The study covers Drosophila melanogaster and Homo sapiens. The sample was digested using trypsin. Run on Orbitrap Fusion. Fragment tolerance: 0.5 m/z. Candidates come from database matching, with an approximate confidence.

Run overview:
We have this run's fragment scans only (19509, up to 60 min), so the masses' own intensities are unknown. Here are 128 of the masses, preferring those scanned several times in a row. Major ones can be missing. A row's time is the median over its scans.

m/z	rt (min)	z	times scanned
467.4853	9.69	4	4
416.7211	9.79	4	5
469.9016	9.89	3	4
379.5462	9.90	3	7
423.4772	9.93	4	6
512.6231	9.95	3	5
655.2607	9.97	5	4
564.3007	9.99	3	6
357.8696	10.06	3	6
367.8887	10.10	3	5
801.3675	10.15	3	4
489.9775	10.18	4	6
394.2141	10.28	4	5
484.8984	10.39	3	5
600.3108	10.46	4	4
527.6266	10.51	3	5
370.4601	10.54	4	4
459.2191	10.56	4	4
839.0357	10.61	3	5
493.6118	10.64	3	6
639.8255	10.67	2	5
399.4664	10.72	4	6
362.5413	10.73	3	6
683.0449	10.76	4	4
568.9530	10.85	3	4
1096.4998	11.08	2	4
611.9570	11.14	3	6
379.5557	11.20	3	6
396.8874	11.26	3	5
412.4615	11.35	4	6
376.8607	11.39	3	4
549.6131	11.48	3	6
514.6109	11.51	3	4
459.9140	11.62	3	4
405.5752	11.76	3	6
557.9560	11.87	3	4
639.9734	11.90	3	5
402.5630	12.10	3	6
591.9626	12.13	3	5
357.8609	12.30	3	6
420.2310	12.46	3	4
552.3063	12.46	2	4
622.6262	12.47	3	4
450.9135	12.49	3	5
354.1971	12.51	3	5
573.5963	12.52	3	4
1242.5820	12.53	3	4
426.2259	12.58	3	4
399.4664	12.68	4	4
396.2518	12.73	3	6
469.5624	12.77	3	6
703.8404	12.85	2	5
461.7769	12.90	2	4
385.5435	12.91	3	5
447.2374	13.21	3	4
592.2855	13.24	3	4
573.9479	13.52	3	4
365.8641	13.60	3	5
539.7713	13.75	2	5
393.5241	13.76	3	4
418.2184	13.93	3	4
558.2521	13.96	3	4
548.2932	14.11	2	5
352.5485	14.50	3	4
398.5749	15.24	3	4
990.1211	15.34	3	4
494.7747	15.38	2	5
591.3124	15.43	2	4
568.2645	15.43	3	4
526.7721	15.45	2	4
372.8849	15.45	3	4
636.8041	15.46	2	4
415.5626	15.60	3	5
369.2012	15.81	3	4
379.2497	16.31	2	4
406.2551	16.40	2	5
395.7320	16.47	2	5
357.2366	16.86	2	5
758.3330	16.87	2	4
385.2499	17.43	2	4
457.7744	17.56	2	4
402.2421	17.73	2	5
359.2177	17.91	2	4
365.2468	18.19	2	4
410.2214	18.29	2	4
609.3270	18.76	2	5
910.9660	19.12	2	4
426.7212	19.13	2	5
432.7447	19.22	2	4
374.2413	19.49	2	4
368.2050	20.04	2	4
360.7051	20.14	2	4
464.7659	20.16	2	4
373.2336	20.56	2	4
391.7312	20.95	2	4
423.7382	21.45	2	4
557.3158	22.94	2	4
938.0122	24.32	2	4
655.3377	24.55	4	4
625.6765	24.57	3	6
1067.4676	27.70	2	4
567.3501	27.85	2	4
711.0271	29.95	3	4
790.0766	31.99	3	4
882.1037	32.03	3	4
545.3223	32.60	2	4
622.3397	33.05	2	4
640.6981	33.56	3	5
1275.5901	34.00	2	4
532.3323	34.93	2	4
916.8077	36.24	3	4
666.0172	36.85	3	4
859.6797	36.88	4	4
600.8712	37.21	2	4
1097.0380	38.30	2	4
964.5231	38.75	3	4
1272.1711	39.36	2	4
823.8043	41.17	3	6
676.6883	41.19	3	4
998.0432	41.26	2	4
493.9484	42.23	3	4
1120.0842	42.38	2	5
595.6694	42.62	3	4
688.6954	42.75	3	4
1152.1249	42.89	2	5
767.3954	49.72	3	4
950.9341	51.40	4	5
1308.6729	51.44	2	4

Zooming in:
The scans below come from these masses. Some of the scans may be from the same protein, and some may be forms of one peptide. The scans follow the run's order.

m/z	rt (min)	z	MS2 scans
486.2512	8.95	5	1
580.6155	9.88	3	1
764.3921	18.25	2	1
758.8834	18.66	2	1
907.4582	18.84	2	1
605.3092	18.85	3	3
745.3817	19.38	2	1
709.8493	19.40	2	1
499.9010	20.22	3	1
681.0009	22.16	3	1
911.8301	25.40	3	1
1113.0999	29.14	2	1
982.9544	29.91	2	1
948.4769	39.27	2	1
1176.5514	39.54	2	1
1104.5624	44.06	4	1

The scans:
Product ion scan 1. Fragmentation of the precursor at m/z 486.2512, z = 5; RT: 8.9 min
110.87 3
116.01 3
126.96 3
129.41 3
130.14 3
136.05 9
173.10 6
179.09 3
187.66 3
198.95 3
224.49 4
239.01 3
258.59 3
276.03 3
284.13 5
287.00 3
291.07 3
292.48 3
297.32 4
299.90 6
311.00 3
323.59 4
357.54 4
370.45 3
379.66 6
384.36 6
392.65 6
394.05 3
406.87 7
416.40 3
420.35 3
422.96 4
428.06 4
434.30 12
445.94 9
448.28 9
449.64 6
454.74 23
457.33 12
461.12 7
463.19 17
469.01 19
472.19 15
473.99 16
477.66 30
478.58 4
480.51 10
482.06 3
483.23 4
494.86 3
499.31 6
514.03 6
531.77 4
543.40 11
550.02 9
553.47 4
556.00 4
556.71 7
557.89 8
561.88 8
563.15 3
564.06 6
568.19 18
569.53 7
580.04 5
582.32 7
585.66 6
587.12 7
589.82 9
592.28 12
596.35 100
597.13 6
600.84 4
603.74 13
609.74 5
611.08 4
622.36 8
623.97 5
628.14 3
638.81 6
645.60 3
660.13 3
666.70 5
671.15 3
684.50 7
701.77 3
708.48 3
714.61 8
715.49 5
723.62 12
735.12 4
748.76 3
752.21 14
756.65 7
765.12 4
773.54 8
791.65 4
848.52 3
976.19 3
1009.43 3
Potential peptides: no confident match

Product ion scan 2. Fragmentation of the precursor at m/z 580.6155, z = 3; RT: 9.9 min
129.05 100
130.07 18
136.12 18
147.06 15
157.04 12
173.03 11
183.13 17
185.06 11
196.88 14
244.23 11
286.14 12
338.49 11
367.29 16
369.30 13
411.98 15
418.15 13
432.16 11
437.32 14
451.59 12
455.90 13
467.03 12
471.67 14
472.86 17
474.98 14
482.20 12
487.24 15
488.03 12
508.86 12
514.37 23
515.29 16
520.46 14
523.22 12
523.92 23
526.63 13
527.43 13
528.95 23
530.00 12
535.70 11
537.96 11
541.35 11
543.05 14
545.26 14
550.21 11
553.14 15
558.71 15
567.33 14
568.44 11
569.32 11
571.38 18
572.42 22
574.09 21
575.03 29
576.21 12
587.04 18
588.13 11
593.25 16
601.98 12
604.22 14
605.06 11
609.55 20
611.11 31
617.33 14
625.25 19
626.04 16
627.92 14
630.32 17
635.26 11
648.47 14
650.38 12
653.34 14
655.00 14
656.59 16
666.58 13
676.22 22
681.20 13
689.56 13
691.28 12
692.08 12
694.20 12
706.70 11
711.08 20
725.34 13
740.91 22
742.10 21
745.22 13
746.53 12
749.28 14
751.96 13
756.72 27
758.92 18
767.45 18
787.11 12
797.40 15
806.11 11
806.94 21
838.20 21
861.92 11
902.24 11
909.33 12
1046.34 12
Potential peptides:
1. KVDTHIHAASC(cam)MNQK [probable, 90%]
Peak identities: 129.05: y1-H2O, 147.06: y1, 487.24: b9²⁺, 523.92: y9²⁺, 611.11: b11²⁺, 767.45: y6, 797.40: b14²⁺ or y14-H2O²⁺, 909.33: y8, 1046.34: y9

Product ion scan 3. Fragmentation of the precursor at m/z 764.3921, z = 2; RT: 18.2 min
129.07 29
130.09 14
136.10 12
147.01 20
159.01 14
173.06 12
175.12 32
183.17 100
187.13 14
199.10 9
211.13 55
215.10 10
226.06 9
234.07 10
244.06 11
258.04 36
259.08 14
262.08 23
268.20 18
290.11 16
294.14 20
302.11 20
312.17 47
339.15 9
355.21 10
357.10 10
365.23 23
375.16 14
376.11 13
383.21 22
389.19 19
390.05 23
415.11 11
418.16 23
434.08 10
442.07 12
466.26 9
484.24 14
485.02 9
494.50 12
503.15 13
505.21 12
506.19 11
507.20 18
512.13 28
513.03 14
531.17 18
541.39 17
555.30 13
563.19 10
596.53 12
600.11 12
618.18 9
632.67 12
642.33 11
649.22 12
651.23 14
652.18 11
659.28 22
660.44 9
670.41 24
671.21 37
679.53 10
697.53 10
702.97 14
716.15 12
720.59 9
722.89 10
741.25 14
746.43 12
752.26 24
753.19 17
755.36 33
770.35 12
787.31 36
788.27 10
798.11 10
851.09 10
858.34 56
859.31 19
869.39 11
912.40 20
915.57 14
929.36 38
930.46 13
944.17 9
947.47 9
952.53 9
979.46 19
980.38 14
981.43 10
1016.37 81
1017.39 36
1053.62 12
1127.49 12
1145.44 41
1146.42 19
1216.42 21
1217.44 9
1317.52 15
Potential peptides:
1. PLTAESAAQQIQDR [confident, 99%]
Peak identities: 175.12: y1, 183.17: a2, 211.13: b2, 290.11: y2, 294.14: b3-H2O, 312.17: b3, 355.21: a4, 365.23: b4-H2O, 383.21: b4, 418.16: y3, 484.24: a5, 512.13: b5, 531.17: y4, 659.28: y5, 660.44: y5 isotope, 670.41: b7, 741.25: b8, 755.36: precursor-H2O²⁺, 770.35: y6-NH3, 787.31: y6, 788.27: y6 isotope, 858.34: y7, 859.31: y7 isotope, 869.39: b9, 929.36: y8, 930.46: y8 isotope, 979.46: b10-H2O, 1016.37: y9, 1017.39: y9 isotope, 1145.44: y10, 1146.42: y10 isotope, 1216.42: y11, 1217.44: y11 isotope, 1317.52: y12

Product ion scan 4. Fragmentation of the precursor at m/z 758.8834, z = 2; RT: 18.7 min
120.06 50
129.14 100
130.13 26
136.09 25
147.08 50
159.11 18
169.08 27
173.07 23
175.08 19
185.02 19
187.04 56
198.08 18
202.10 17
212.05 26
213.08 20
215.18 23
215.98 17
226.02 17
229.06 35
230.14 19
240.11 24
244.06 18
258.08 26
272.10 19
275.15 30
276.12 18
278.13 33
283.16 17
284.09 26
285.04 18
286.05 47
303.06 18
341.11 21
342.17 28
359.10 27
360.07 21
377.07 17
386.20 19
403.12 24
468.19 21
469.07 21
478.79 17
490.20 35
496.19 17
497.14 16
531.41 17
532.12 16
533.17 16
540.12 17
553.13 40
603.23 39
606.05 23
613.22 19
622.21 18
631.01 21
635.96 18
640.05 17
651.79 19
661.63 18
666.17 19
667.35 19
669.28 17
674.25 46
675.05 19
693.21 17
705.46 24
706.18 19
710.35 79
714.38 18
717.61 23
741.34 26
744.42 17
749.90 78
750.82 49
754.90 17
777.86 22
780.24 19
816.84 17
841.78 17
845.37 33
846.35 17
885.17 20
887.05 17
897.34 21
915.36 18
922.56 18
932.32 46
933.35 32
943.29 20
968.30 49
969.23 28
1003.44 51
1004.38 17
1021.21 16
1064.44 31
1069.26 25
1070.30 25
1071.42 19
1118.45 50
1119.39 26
Potential peptides:
1. EGVLDASGNALSQQK [confident, 99%]
Peak identities: 147.08: y1, 169.08: b2-H2O, 187.04: b2, 258.08: a3 or y2-NH3, 275.15: y2, 286.05: b3, 403.12: y3, 490.20: y4, 496.19: b5-H2O, 603.23: y5, 674.25: y6, 749.90: precursor-H2O²⁺, 845.37: y8, 846.35: y8 isotope, 897.34: b10-NH3, 915.36: y9-NH3, 932.32: y9, 933.35: y9 isotope, 1003.44: y10, 1004.38: y10 isotope, 1118.45: y11, 1119.39: y11 isotope

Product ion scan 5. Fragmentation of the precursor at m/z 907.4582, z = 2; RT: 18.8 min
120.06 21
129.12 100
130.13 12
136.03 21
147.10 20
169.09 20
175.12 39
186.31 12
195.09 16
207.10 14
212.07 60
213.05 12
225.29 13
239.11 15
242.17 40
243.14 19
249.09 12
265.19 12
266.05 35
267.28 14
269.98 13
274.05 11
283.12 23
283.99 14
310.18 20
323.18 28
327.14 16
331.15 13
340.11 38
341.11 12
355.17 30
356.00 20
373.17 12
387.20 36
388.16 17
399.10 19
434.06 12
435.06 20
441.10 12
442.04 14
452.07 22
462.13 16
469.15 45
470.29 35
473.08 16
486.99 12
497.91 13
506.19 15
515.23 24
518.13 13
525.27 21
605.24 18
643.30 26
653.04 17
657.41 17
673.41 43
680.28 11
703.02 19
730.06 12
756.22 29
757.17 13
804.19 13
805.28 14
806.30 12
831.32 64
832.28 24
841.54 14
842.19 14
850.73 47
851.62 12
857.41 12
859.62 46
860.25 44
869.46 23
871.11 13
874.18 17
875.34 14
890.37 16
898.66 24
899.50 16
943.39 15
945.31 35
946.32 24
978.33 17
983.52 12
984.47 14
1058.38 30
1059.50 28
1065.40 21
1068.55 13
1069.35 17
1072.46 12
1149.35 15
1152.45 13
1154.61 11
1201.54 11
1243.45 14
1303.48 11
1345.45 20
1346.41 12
Potential peptides:
1. LKLESGQINPESMPDR [confident, 99%]
Peak identities: 175.12: y1, 242.17: b2, 327.14: a3, 355.17: b3, 387.20: y3, 518.13: y4, 605.24: y5, 756.22: b7, 757.17: b7 isotope, 831.32: y7, 832.28: y7 isotope, 850.73: y15²⁺, 869.46: b8, 898.66: precursor-H2O²⁺, 945.31: y8, 946.32: y8 isotope, 983.52: b9, 1058.38: y9, 1243.45: y11

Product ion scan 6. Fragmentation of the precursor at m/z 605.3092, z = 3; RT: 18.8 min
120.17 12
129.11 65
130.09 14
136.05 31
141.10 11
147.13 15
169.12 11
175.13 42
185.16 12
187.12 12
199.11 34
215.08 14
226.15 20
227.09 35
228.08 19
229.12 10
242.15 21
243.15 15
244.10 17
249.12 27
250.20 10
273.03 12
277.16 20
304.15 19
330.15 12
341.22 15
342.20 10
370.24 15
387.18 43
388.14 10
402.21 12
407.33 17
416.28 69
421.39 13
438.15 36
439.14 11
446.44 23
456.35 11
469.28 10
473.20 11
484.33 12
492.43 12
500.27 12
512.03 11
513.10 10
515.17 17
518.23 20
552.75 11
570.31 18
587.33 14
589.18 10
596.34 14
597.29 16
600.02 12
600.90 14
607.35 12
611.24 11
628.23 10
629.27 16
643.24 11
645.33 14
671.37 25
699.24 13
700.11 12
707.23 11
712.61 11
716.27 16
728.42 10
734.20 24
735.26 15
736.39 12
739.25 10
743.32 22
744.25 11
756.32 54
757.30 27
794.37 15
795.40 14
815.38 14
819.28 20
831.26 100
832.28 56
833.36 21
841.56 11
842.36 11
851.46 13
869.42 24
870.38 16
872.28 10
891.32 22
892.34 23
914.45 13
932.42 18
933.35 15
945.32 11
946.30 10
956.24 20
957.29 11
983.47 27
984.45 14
The same neutral mass as scan 5, in a different charge state and at about the same time. The peaks in common include that scan's b7, b8, b9, y1, y3, y4, y7 and y8.
Potential peptides:
1. LKLESGQINPESMPDR [confident, 99%]
Peak identities: 175.13: y1, 242.15: b2, 273.03: y2-NH3, 387.18: y3, 388.14: y3 isotope, 416.28: y7²⁺, 473.20: y8²⁺, 484.33: b4, 492.43: b9²⁺, 518.23: y4, 611.24: b6-NH3, 628.23: b6, 716.27: y6-H2O, 734.20: y6, 735.26: y6 isotope, 756.32: b7, 757.30: b7 isotope, 831.26: y7, 832.28: y7 isotope, 869.42: b8, 870.38: b8 isotope, 945.32: y8, 983.47: b9, 984.45: b9 isotope

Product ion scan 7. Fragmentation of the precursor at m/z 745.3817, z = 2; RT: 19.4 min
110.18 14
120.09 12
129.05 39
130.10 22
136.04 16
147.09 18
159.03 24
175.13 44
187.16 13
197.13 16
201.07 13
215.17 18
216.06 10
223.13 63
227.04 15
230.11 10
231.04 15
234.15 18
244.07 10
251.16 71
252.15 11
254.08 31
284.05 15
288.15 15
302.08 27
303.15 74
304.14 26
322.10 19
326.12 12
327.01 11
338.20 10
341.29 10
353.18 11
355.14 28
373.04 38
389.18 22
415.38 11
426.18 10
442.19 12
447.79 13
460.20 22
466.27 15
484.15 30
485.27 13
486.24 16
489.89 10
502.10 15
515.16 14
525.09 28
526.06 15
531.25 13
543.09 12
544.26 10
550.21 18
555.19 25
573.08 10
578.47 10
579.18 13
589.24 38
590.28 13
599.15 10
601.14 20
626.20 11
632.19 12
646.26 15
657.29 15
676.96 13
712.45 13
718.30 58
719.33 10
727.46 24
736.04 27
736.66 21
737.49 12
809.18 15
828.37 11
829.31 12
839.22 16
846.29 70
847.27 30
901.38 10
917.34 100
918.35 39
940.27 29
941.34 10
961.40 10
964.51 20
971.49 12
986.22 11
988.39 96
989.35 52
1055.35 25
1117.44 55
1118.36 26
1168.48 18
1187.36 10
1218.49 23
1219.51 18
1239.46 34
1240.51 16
Potential peptides:
1. ASLTEAAQEEATIR [confident, 99%]
Peak identities: 159.03: b2, 175.13: y1, 244.07: a3, 254.08: b3-H2O, 288.15: y2, 355.14: b4-H2O, 373.04: b4, 389.18: y3, 442.19: y4-H2O, 460.20: y4, 484.15: b5-H2O, 485.27: b5-H2O isotope, 502.10: b5, 555.19: b6-H2O, 573.08: b6, 589.24: y5, 590.28: y5 isotope, 626.20: b7-H2O, 718.30: y6, 719.33: y6 isotope, 829.31: y7-NH3, 846.29: y7, 847.27: y7 isotope, 901.38: b9, 917.34: y8, 918.35: y8 isotope, 988.39: y9, 989.35: y9 isotope, 1117.44: y10, 1118.36: y10 isotope, 1218.49: y11, 1219.51: y11 isotope

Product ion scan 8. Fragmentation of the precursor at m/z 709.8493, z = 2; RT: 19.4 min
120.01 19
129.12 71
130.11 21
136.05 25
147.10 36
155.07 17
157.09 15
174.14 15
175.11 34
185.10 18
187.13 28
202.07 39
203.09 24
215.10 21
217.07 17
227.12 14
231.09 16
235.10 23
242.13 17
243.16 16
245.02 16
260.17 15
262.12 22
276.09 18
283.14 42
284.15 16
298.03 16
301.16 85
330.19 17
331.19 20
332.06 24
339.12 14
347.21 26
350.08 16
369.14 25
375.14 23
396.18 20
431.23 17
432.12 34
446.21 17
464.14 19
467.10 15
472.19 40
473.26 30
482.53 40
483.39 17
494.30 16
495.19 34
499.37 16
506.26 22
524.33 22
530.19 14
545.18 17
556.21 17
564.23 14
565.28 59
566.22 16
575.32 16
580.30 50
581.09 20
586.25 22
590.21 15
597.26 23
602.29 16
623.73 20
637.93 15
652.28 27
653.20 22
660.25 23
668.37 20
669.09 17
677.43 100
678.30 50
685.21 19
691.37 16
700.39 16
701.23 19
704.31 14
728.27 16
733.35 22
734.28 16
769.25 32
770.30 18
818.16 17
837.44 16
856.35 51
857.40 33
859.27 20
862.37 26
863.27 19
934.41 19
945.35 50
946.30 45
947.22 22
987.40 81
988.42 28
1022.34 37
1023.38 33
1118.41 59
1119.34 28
Potential peptides:
1. NSVMMSGFPHAIK [confident, 99%]
Peak identities: 120.01: imm(F), 129.12: y1-H2O, 147.10: y1, 174.14: a2, 185.10: b2-NH3, 202.07: b2, 242.13: y2-H2O, 260.17: y2, 283.14: b3-H2O, 301.16: b3, 331.19: y3, 432.12: b4, 494.30: y9²⁺, 545.18: b5-H2O, 565.28: y5, 566.22: y5 isotope, 580.30: b11²⁺, 769.25: y7, 770.30: y7 isotope, 856.35: y8, 857.40: y8 isotope, 934.41: b9-NH3, 987.40: y9, 988.42: y9 isotope, 1118.41: y10, 1119.34: y10 isotope

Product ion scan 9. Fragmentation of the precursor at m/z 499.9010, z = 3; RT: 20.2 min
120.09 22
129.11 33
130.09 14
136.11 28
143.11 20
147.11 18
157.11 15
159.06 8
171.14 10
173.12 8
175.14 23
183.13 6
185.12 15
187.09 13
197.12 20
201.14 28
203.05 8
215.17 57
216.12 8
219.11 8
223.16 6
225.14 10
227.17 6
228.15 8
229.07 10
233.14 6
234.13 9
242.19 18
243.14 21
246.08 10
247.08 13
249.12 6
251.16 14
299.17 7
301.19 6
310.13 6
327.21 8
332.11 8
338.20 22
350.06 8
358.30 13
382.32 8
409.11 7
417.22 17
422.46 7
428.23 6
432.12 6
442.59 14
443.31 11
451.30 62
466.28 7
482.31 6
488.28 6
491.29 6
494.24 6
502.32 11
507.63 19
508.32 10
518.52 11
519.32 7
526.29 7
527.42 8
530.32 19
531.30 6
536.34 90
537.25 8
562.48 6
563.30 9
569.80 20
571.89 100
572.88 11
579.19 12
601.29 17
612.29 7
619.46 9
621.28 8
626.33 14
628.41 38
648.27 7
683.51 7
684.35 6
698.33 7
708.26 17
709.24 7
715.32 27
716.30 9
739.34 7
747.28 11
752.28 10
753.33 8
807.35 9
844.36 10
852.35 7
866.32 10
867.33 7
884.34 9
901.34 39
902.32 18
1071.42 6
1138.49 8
Potential peptides:
1. MDLSDEVEFKER [probable, 90%]
Peak identities: 120.09: imm(F), 157.11: y1-H2O, 175.14: y1, 219.11: a2, 229.07: b2-H2O, 247.08: b2, 332.11: a3, 432.12: y3, 451.30: b8-H2O²⁺, 526.29: y8²⁺, 569.80: y9²⁺, 579.19: y4, 626.33: y10²⁺, 708.26: y5, 709.24: y5 isotope, 807.35: y6, 901.34: b8-H2O, 902.32: b8-H2O isotope, 1138.49: y9

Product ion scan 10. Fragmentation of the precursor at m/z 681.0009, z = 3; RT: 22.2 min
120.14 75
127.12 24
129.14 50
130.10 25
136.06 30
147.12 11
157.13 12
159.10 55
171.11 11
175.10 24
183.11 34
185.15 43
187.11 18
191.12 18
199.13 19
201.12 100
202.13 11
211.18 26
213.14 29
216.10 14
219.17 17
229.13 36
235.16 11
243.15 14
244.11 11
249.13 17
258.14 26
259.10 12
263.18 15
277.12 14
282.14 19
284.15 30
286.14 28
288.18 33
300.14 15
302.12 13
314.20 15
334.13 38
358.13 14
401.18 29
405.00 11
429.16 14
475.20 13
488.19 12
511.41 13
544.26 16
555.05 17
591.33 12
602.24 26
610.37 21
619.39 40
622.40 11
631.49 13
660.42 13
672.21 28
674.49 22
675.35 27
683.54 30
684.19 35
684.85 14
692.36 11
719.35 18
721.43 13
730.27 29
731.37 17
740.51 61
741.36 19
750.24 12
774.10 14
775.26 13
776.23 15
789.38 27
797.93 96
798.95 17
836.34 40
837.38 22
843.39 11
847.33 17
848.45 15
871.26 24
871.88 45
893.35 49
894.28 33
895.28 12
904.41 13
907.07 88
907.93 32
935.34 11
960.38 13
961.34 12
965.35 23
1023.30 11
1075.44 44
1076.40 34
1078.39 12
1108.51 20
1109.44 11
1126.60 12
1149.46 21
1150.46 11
Potential peptides:
1. EVAFDLEESKYQNAELR [confident, 99%]
Peak identities: 120.14: imm(F), 136.06: imm(Y), 175.10: y1, 201.12: a2, 229.13: b2, 282.14: b3-H2O, 288.18: y2, 300.14: b3, 429.16: b4-H2O, 488.19: y4, 511.41: y8²⁺, 544.26: b5-H2O, 555.05: y9²⁺, 602.24: y5, 619.39: y10²⁺, 684.19: y11²⁺, 730.27: y6, 731.37: y6 isotope, 740.51: y12²⁺, 797.93: y13²⁺, 871.88: y14²⁺, 893.35: y7, 894.28: y7 isotope, 907.07: y15²⁺, 1108.51: y9, 1109.44: y9 isotope

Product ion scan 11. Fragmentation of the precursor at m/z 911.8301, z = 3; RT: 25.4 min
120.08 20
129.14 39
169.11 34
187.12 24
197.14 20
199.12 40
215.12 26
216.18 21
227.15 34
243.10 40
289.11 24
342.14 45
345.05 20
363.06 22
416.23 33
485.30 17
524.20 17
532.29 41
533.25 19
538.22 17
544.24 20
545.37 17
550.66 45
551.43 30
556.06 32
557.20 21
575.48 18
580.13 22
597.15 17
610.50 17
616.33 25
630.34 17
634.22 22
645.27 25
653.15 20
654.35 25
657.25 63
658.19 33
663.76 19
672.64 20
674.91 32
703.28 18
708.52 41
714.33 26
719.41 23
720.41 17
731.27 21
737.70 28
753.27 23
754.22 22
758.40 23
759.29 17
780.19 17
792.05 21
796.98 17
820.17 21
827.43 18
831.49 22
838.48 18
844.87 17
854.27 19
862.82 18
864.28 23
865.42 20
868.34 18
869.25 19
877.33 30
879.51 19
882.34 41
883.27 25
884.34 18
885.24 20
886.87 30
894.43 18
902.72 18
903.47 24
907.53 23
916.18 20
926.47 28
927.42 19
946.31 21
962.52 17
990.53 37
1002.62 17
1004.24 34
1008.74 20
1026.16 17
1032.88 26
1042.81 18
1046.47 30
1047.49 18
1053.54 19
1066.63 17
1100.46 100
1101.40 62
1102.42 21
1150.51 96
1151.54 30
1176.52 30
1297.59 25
Potential peptides:
1. ILDVANKQPGSQGEPVPSSALLGLQSK [probable, 90%]
Peak identities: 129.14: y1-H2O, 199.12: a2, 227.15: b2, 342.14: b3, 532.29: y5, 533.25: y5 isotope, 645.27: y6, 719.41: b14²⁺, 758.40: y7, 882.34: b8, 883.27: b8 isotope, 926.47: y19²⁺, 962.52: b9-NH3, 990.53: y20²⁺, 1100.46: y11, 1101.40: y11 isotope

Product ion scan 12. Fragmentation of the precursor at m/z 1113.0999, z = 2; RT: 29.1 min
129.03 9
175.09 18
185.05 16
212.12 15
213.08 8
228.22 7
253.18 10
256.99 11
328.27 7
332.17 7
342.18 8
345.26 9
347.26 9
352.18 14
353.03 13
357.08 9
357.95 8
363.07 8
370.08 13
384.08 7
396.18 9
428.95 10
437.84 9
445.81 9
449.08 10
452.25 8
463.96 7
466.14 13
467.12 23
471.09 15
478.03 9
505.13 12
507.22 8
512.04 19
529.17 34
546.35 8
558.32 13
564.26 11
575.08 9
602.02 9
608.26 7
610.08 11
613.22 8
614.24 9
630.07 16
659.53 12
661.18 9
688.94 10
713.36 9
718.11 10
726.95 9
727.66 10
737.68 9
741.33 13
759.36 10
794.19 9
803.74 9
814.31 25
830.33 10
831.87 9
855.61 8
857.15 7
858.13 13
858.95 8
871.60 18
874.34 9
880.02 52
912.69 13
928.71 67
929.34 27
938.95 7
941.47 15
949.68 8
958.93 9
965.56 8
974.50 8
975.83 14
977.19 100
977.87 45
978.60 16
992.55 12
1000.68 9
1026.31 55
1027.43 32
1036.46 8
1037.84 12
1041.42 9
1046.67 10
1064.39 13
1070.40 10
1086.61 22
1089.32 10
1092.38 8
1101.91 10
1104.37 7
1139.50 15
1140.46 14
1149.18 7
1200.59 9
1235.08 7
Potential peptides:
1. SAGGPPPPNVVILPDALTPQER [confident, 99%]
Peak identities: 175.09: y1, 342.18: a5, 370.08: b5, 449.08: b6-H2O, 467.12: b6, 529.17: y4, 546.35: b7-H2O, 564.26: b7, 613.22: y5-NH3, 630.07: y5, 661.18: b8, 814.31: y7, 874.34: b10, 880.02: y16²⁺, 928.71: y17²⁺, 929.34: y8, 977.19: y18²⁺, 1026.31: y9, 1027.43: y9 isotope, 1086.61: b12, 1139.50: y10

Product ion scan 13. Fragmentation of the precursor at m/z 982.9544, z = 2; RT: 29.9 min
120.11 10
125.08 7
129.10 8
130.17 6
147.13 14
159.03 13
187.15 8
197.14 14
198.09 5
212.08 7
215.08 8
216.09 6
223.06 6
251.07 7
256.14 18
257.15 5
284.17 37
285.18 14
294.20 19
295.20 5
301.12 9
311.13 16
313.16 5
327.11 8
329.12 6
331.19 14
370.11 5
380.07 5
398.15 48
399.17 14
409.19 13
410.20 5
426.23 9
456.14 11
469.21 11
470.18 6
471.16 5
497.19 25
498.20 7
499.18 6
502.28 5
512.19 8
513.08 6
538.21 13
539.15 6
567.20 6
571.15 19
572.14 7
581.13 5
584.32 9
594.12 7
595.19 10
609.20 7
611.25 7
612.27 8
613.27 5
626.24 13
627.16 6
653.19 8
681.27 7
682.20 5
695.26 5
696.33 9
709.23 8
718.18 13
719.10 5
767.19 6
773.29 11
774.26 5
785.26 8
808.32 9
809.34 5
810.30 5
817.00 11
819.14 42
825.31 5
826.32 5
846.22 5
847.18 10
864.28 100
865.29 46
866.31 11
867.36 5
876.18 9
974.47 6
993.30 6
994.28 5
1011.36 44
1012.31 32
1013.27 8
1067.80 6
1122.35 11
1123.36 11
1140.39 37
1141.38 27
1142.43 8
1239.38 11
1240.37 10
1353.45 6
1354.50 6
Potential peptides:
1. ITNPWNVEFPNDEDFK [confident, 99%]
Peak identities: 120.11: imm(F), 129.10: y1-H2O, 147.13: y1, 159.03: imm(W), 187.15: a2, 197.14: b2-H2O, 215.08: b2, 294.20: y2, 301.12: a3, 311.13: b3-H2O, 329.12: b3, 398.15: a4, 409.19: y3 or b4-NH3, 426.23: b4, 497.19: y8-H2O²⁺, 538.21: y4, 539.15: y4 isotope, 584.32: a5, 595.19: b5-NH3, 612.27: b5, 653.19: y5, 709.23: b6-NH3, 767.19: y6, 808.32: b7-NH3, 809.34: b7-NH3 isotope, 819.14: y13²⁺, 825.31: b7, 864.28: y7, 865.29: y7 isotope, 876.18: y14²⁺, 993.30: y8-H2O, 1011.36: y8, 1012.31: y8 isotope, 1122.35: y9-H2O, 1123.36: y9-NH3, 1140.39: y9, 1141.38: y9 isotope, 1239.38: y10, 1240.37: y10 isotope

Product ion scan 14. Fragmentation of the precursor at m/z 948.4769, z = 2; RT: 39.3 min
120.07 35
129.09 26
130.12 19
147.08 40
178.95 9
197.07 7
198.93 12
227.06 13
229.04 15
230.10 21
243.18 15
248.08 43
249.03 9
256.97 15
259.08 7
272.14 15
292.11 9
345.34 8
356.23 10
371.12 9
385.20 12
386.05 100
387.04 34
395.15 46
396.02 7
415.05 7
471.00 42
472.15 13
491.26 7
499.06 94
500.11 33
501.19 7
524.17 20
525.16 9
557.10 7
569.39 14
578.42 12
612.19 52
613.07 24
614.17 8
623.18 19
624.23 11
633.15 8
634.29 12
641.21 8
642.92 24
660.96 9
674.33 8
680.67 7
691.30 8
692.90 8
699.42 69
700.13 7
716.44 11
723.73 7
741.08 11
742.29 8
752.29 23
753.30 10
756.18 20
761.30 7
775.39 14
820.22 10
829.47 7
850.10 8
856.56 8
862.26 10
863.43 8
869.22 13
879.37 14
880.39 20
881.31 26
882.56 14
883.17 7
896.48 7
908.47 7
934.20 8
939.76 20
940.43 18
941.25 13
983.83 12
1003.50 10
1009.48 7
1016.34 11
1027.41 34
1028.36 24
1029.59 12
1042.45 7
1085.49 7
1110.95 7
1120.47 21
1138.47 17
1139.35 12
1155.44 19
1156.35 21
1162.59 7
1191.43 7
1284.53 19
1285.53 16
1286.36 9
Potential peptides:
1. C(pyrocam)LEILEQFKEVEFTK [likely, 70%]
2. anything else [unlikely, 30%]
Peak identities: 120.07: imm(F), 147.08: y1, 229.04: a2, 230.10: y2-H2O, 248.08: y2, 256.97: b2, 386.05: b3, 387.04: b3 isotope, 395.15: y3, 396.02: y3 isotope, 499.06: b4, 500.11: b4 isotope, 524.17: y4, 525.16: y4 isotope, 578.42: y9²⁺, 612.19: b5, 613.07: b5 isotope, 623.18: y5, 642.92: y10²⁺, 699.42: y11²⁺, 752.29: y6, 753.30: y6 isotope, 869.22: b7, 880.39: y7, 1009.48: y8-H2O, 1016.34: b8, 1027.41: y8, 1028.36: y8 isotope, 1138.47: y9-NH3, 1139.35: y9-NH3 isotope, 1155.44: y9, 1284.53: y10, 1285.53: y10 isotope

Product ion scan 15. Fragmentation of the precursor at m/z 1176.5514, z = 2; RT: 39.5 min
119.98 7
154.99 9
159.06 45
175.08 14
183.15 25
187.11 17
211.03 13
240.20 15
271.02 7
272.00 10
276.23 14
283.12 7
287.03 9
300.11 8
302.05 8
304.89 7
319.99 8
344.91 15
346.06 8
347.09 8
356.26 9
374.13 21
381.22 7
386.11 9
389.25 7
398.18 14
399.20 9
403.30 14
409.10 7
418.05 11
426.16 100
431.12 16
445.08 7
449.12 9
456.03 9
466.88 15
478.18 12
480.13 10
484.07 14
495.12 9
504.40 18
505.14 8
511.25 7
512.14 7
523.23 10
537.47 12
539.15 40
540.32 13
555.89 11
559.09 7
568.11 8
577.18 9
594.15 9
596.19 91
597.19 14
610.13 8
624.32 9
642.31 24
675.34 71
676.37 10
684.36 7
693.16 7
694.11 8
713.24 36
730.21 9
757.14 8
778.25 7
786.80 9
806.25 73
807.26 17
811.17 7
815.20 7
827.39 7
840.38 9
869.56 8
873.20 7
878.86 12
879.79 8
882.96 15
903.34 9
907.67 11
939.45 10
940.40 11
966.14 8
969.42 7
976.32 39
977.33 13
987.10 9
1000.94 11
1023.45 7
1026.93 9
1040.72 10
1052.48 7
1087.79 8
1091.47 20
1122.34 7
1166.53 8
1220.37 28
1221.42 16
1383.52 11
Potential peptides:
1. (pyro)-QQWLGPIYYEDGIMGNDITR [confident, 99%]
Peak identities: 159.06: imm(W), 175.08: y1, 240.20: b2, 276.23: y2, 389.25: y3, 398.18: a3, 409.10: b3-NH3, 426.16: b3, 504.40: y4, 511.25: a4, 539.15: b4, 540.32: b4 isotope, 568.11: a5, 596.19: b5, 597.19: b5 isotope, 675.34: y6, 693.16: b6, 778.25: a7, 806.25: y7 or b7, 878.86: y15²⁺, 907.67: y16²⁺, 969.42: b8, 976.32: y9, 977.33: y9 isotope, 1091.47: y10, 1220.37: y11, 1221.42: y11 isotope, 1383.52: y12

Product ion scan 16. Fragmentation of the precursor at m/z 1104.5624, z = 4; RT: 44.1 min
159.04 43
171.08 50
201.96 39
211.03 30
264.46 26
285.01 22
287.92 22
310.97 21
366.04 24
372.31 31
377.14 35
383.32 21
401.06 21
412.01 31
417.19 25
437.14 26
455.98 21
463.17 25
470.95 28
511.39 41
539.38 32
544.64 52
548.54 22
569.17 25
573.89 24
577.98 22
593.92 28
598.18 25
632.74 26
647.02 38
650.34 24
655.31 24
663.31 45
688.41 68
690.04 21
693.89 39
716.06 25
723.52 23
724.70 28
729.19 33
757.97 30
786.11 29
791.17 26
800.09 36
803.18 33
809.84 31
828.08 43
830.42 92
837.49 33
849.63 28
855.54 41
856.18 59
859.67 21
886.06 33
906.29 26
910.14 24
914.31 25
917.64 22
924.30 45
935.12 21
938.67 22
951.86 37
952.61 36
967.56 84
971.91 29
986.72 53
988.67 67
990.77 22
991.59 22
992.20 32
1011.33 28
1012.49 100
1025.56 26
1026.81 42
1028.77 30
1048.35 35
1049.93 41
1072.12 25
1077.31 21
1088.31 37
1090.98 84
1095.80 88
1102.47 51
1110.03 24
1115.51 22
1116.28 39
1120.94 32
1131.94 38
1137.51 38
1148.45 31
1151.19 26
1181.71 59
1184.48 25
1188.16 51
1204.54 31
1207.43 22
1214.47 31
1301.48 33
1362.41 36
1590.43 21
Potential peptides: not identified

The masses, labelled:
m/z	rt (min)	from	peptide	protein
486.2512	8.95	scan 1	unassigned	-
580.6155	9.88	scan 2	KVDTHIHAASC(cam)MNQK	AMPdeam
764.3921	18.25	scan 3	PLTAESAAQQIQDR	Sgf29
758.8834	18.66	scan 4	EGVLDASGNALSQQK	east-RB
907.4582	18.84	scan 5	LKLESGQINPESMPDR	Jasper
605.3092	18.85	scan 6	LKLESGQINPESMPDR	Jasper
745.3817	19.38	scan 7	ASLTEAAQEEATIR	Sgf29
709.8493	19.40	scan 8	NSVMMSGFPHAIK	AMPdeam
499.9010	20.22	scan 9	MDLSDEVEFKER	Jasper
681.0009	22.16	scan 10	EVAFDLEESKYQNAELR	AMPdeam
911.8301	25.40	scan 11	ILDVANKQPGSQGEPVPSSALLGLQSK	east-RB
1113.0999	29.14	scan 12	SAGGPPPPNVVILPDALTPQER	east-RB
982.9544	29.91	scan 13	ITNPWNVEFPNDEDFK	AMPdeam
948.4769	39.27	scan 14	C(pyrocam)LEILEQFKEVEFTK (uncertain)	Jasper, if the peptide is right
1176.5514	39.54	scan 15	(pyro)-QQWLGPIYYEDGIMGNDITR	AMPdeam
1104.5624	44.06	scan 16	unassigned	-

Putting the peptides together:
- Scans 2, 8, 10, 13 and 15: 5 peptides of AMP deaminase (AMPdeam, X2JEY5, Drosophila melanogaster). These scans cover residues 239-254, 343-357, 453-469 and 729-761 of its 798 residues.
- Scans 3 and 7: 2 peptides of SAGA-associated factor 29kDa (Sgf29, Q9W2I4, Drosophila melanogaster). These scans cover residues 2-15 and 57-70 of its 289 residues.
- Scans 4, 11 and 12: 3 peptides of LD25668p (east-RB, D0Z755, Drosophila melanogaster). These scans cover residues 912-926, 1977-2003 and 2088-2109 of its 2391 residues.
- Scans 5, 6 and 9: 2 peptides of JIL-1 anchoring and stabilizing protein, isoform A (Jasper, Q9VAA9, Drosophila melanogaster). These scans cover residues 273-288 and 386-397 of its 475 residues. Scan 14 may belong here too.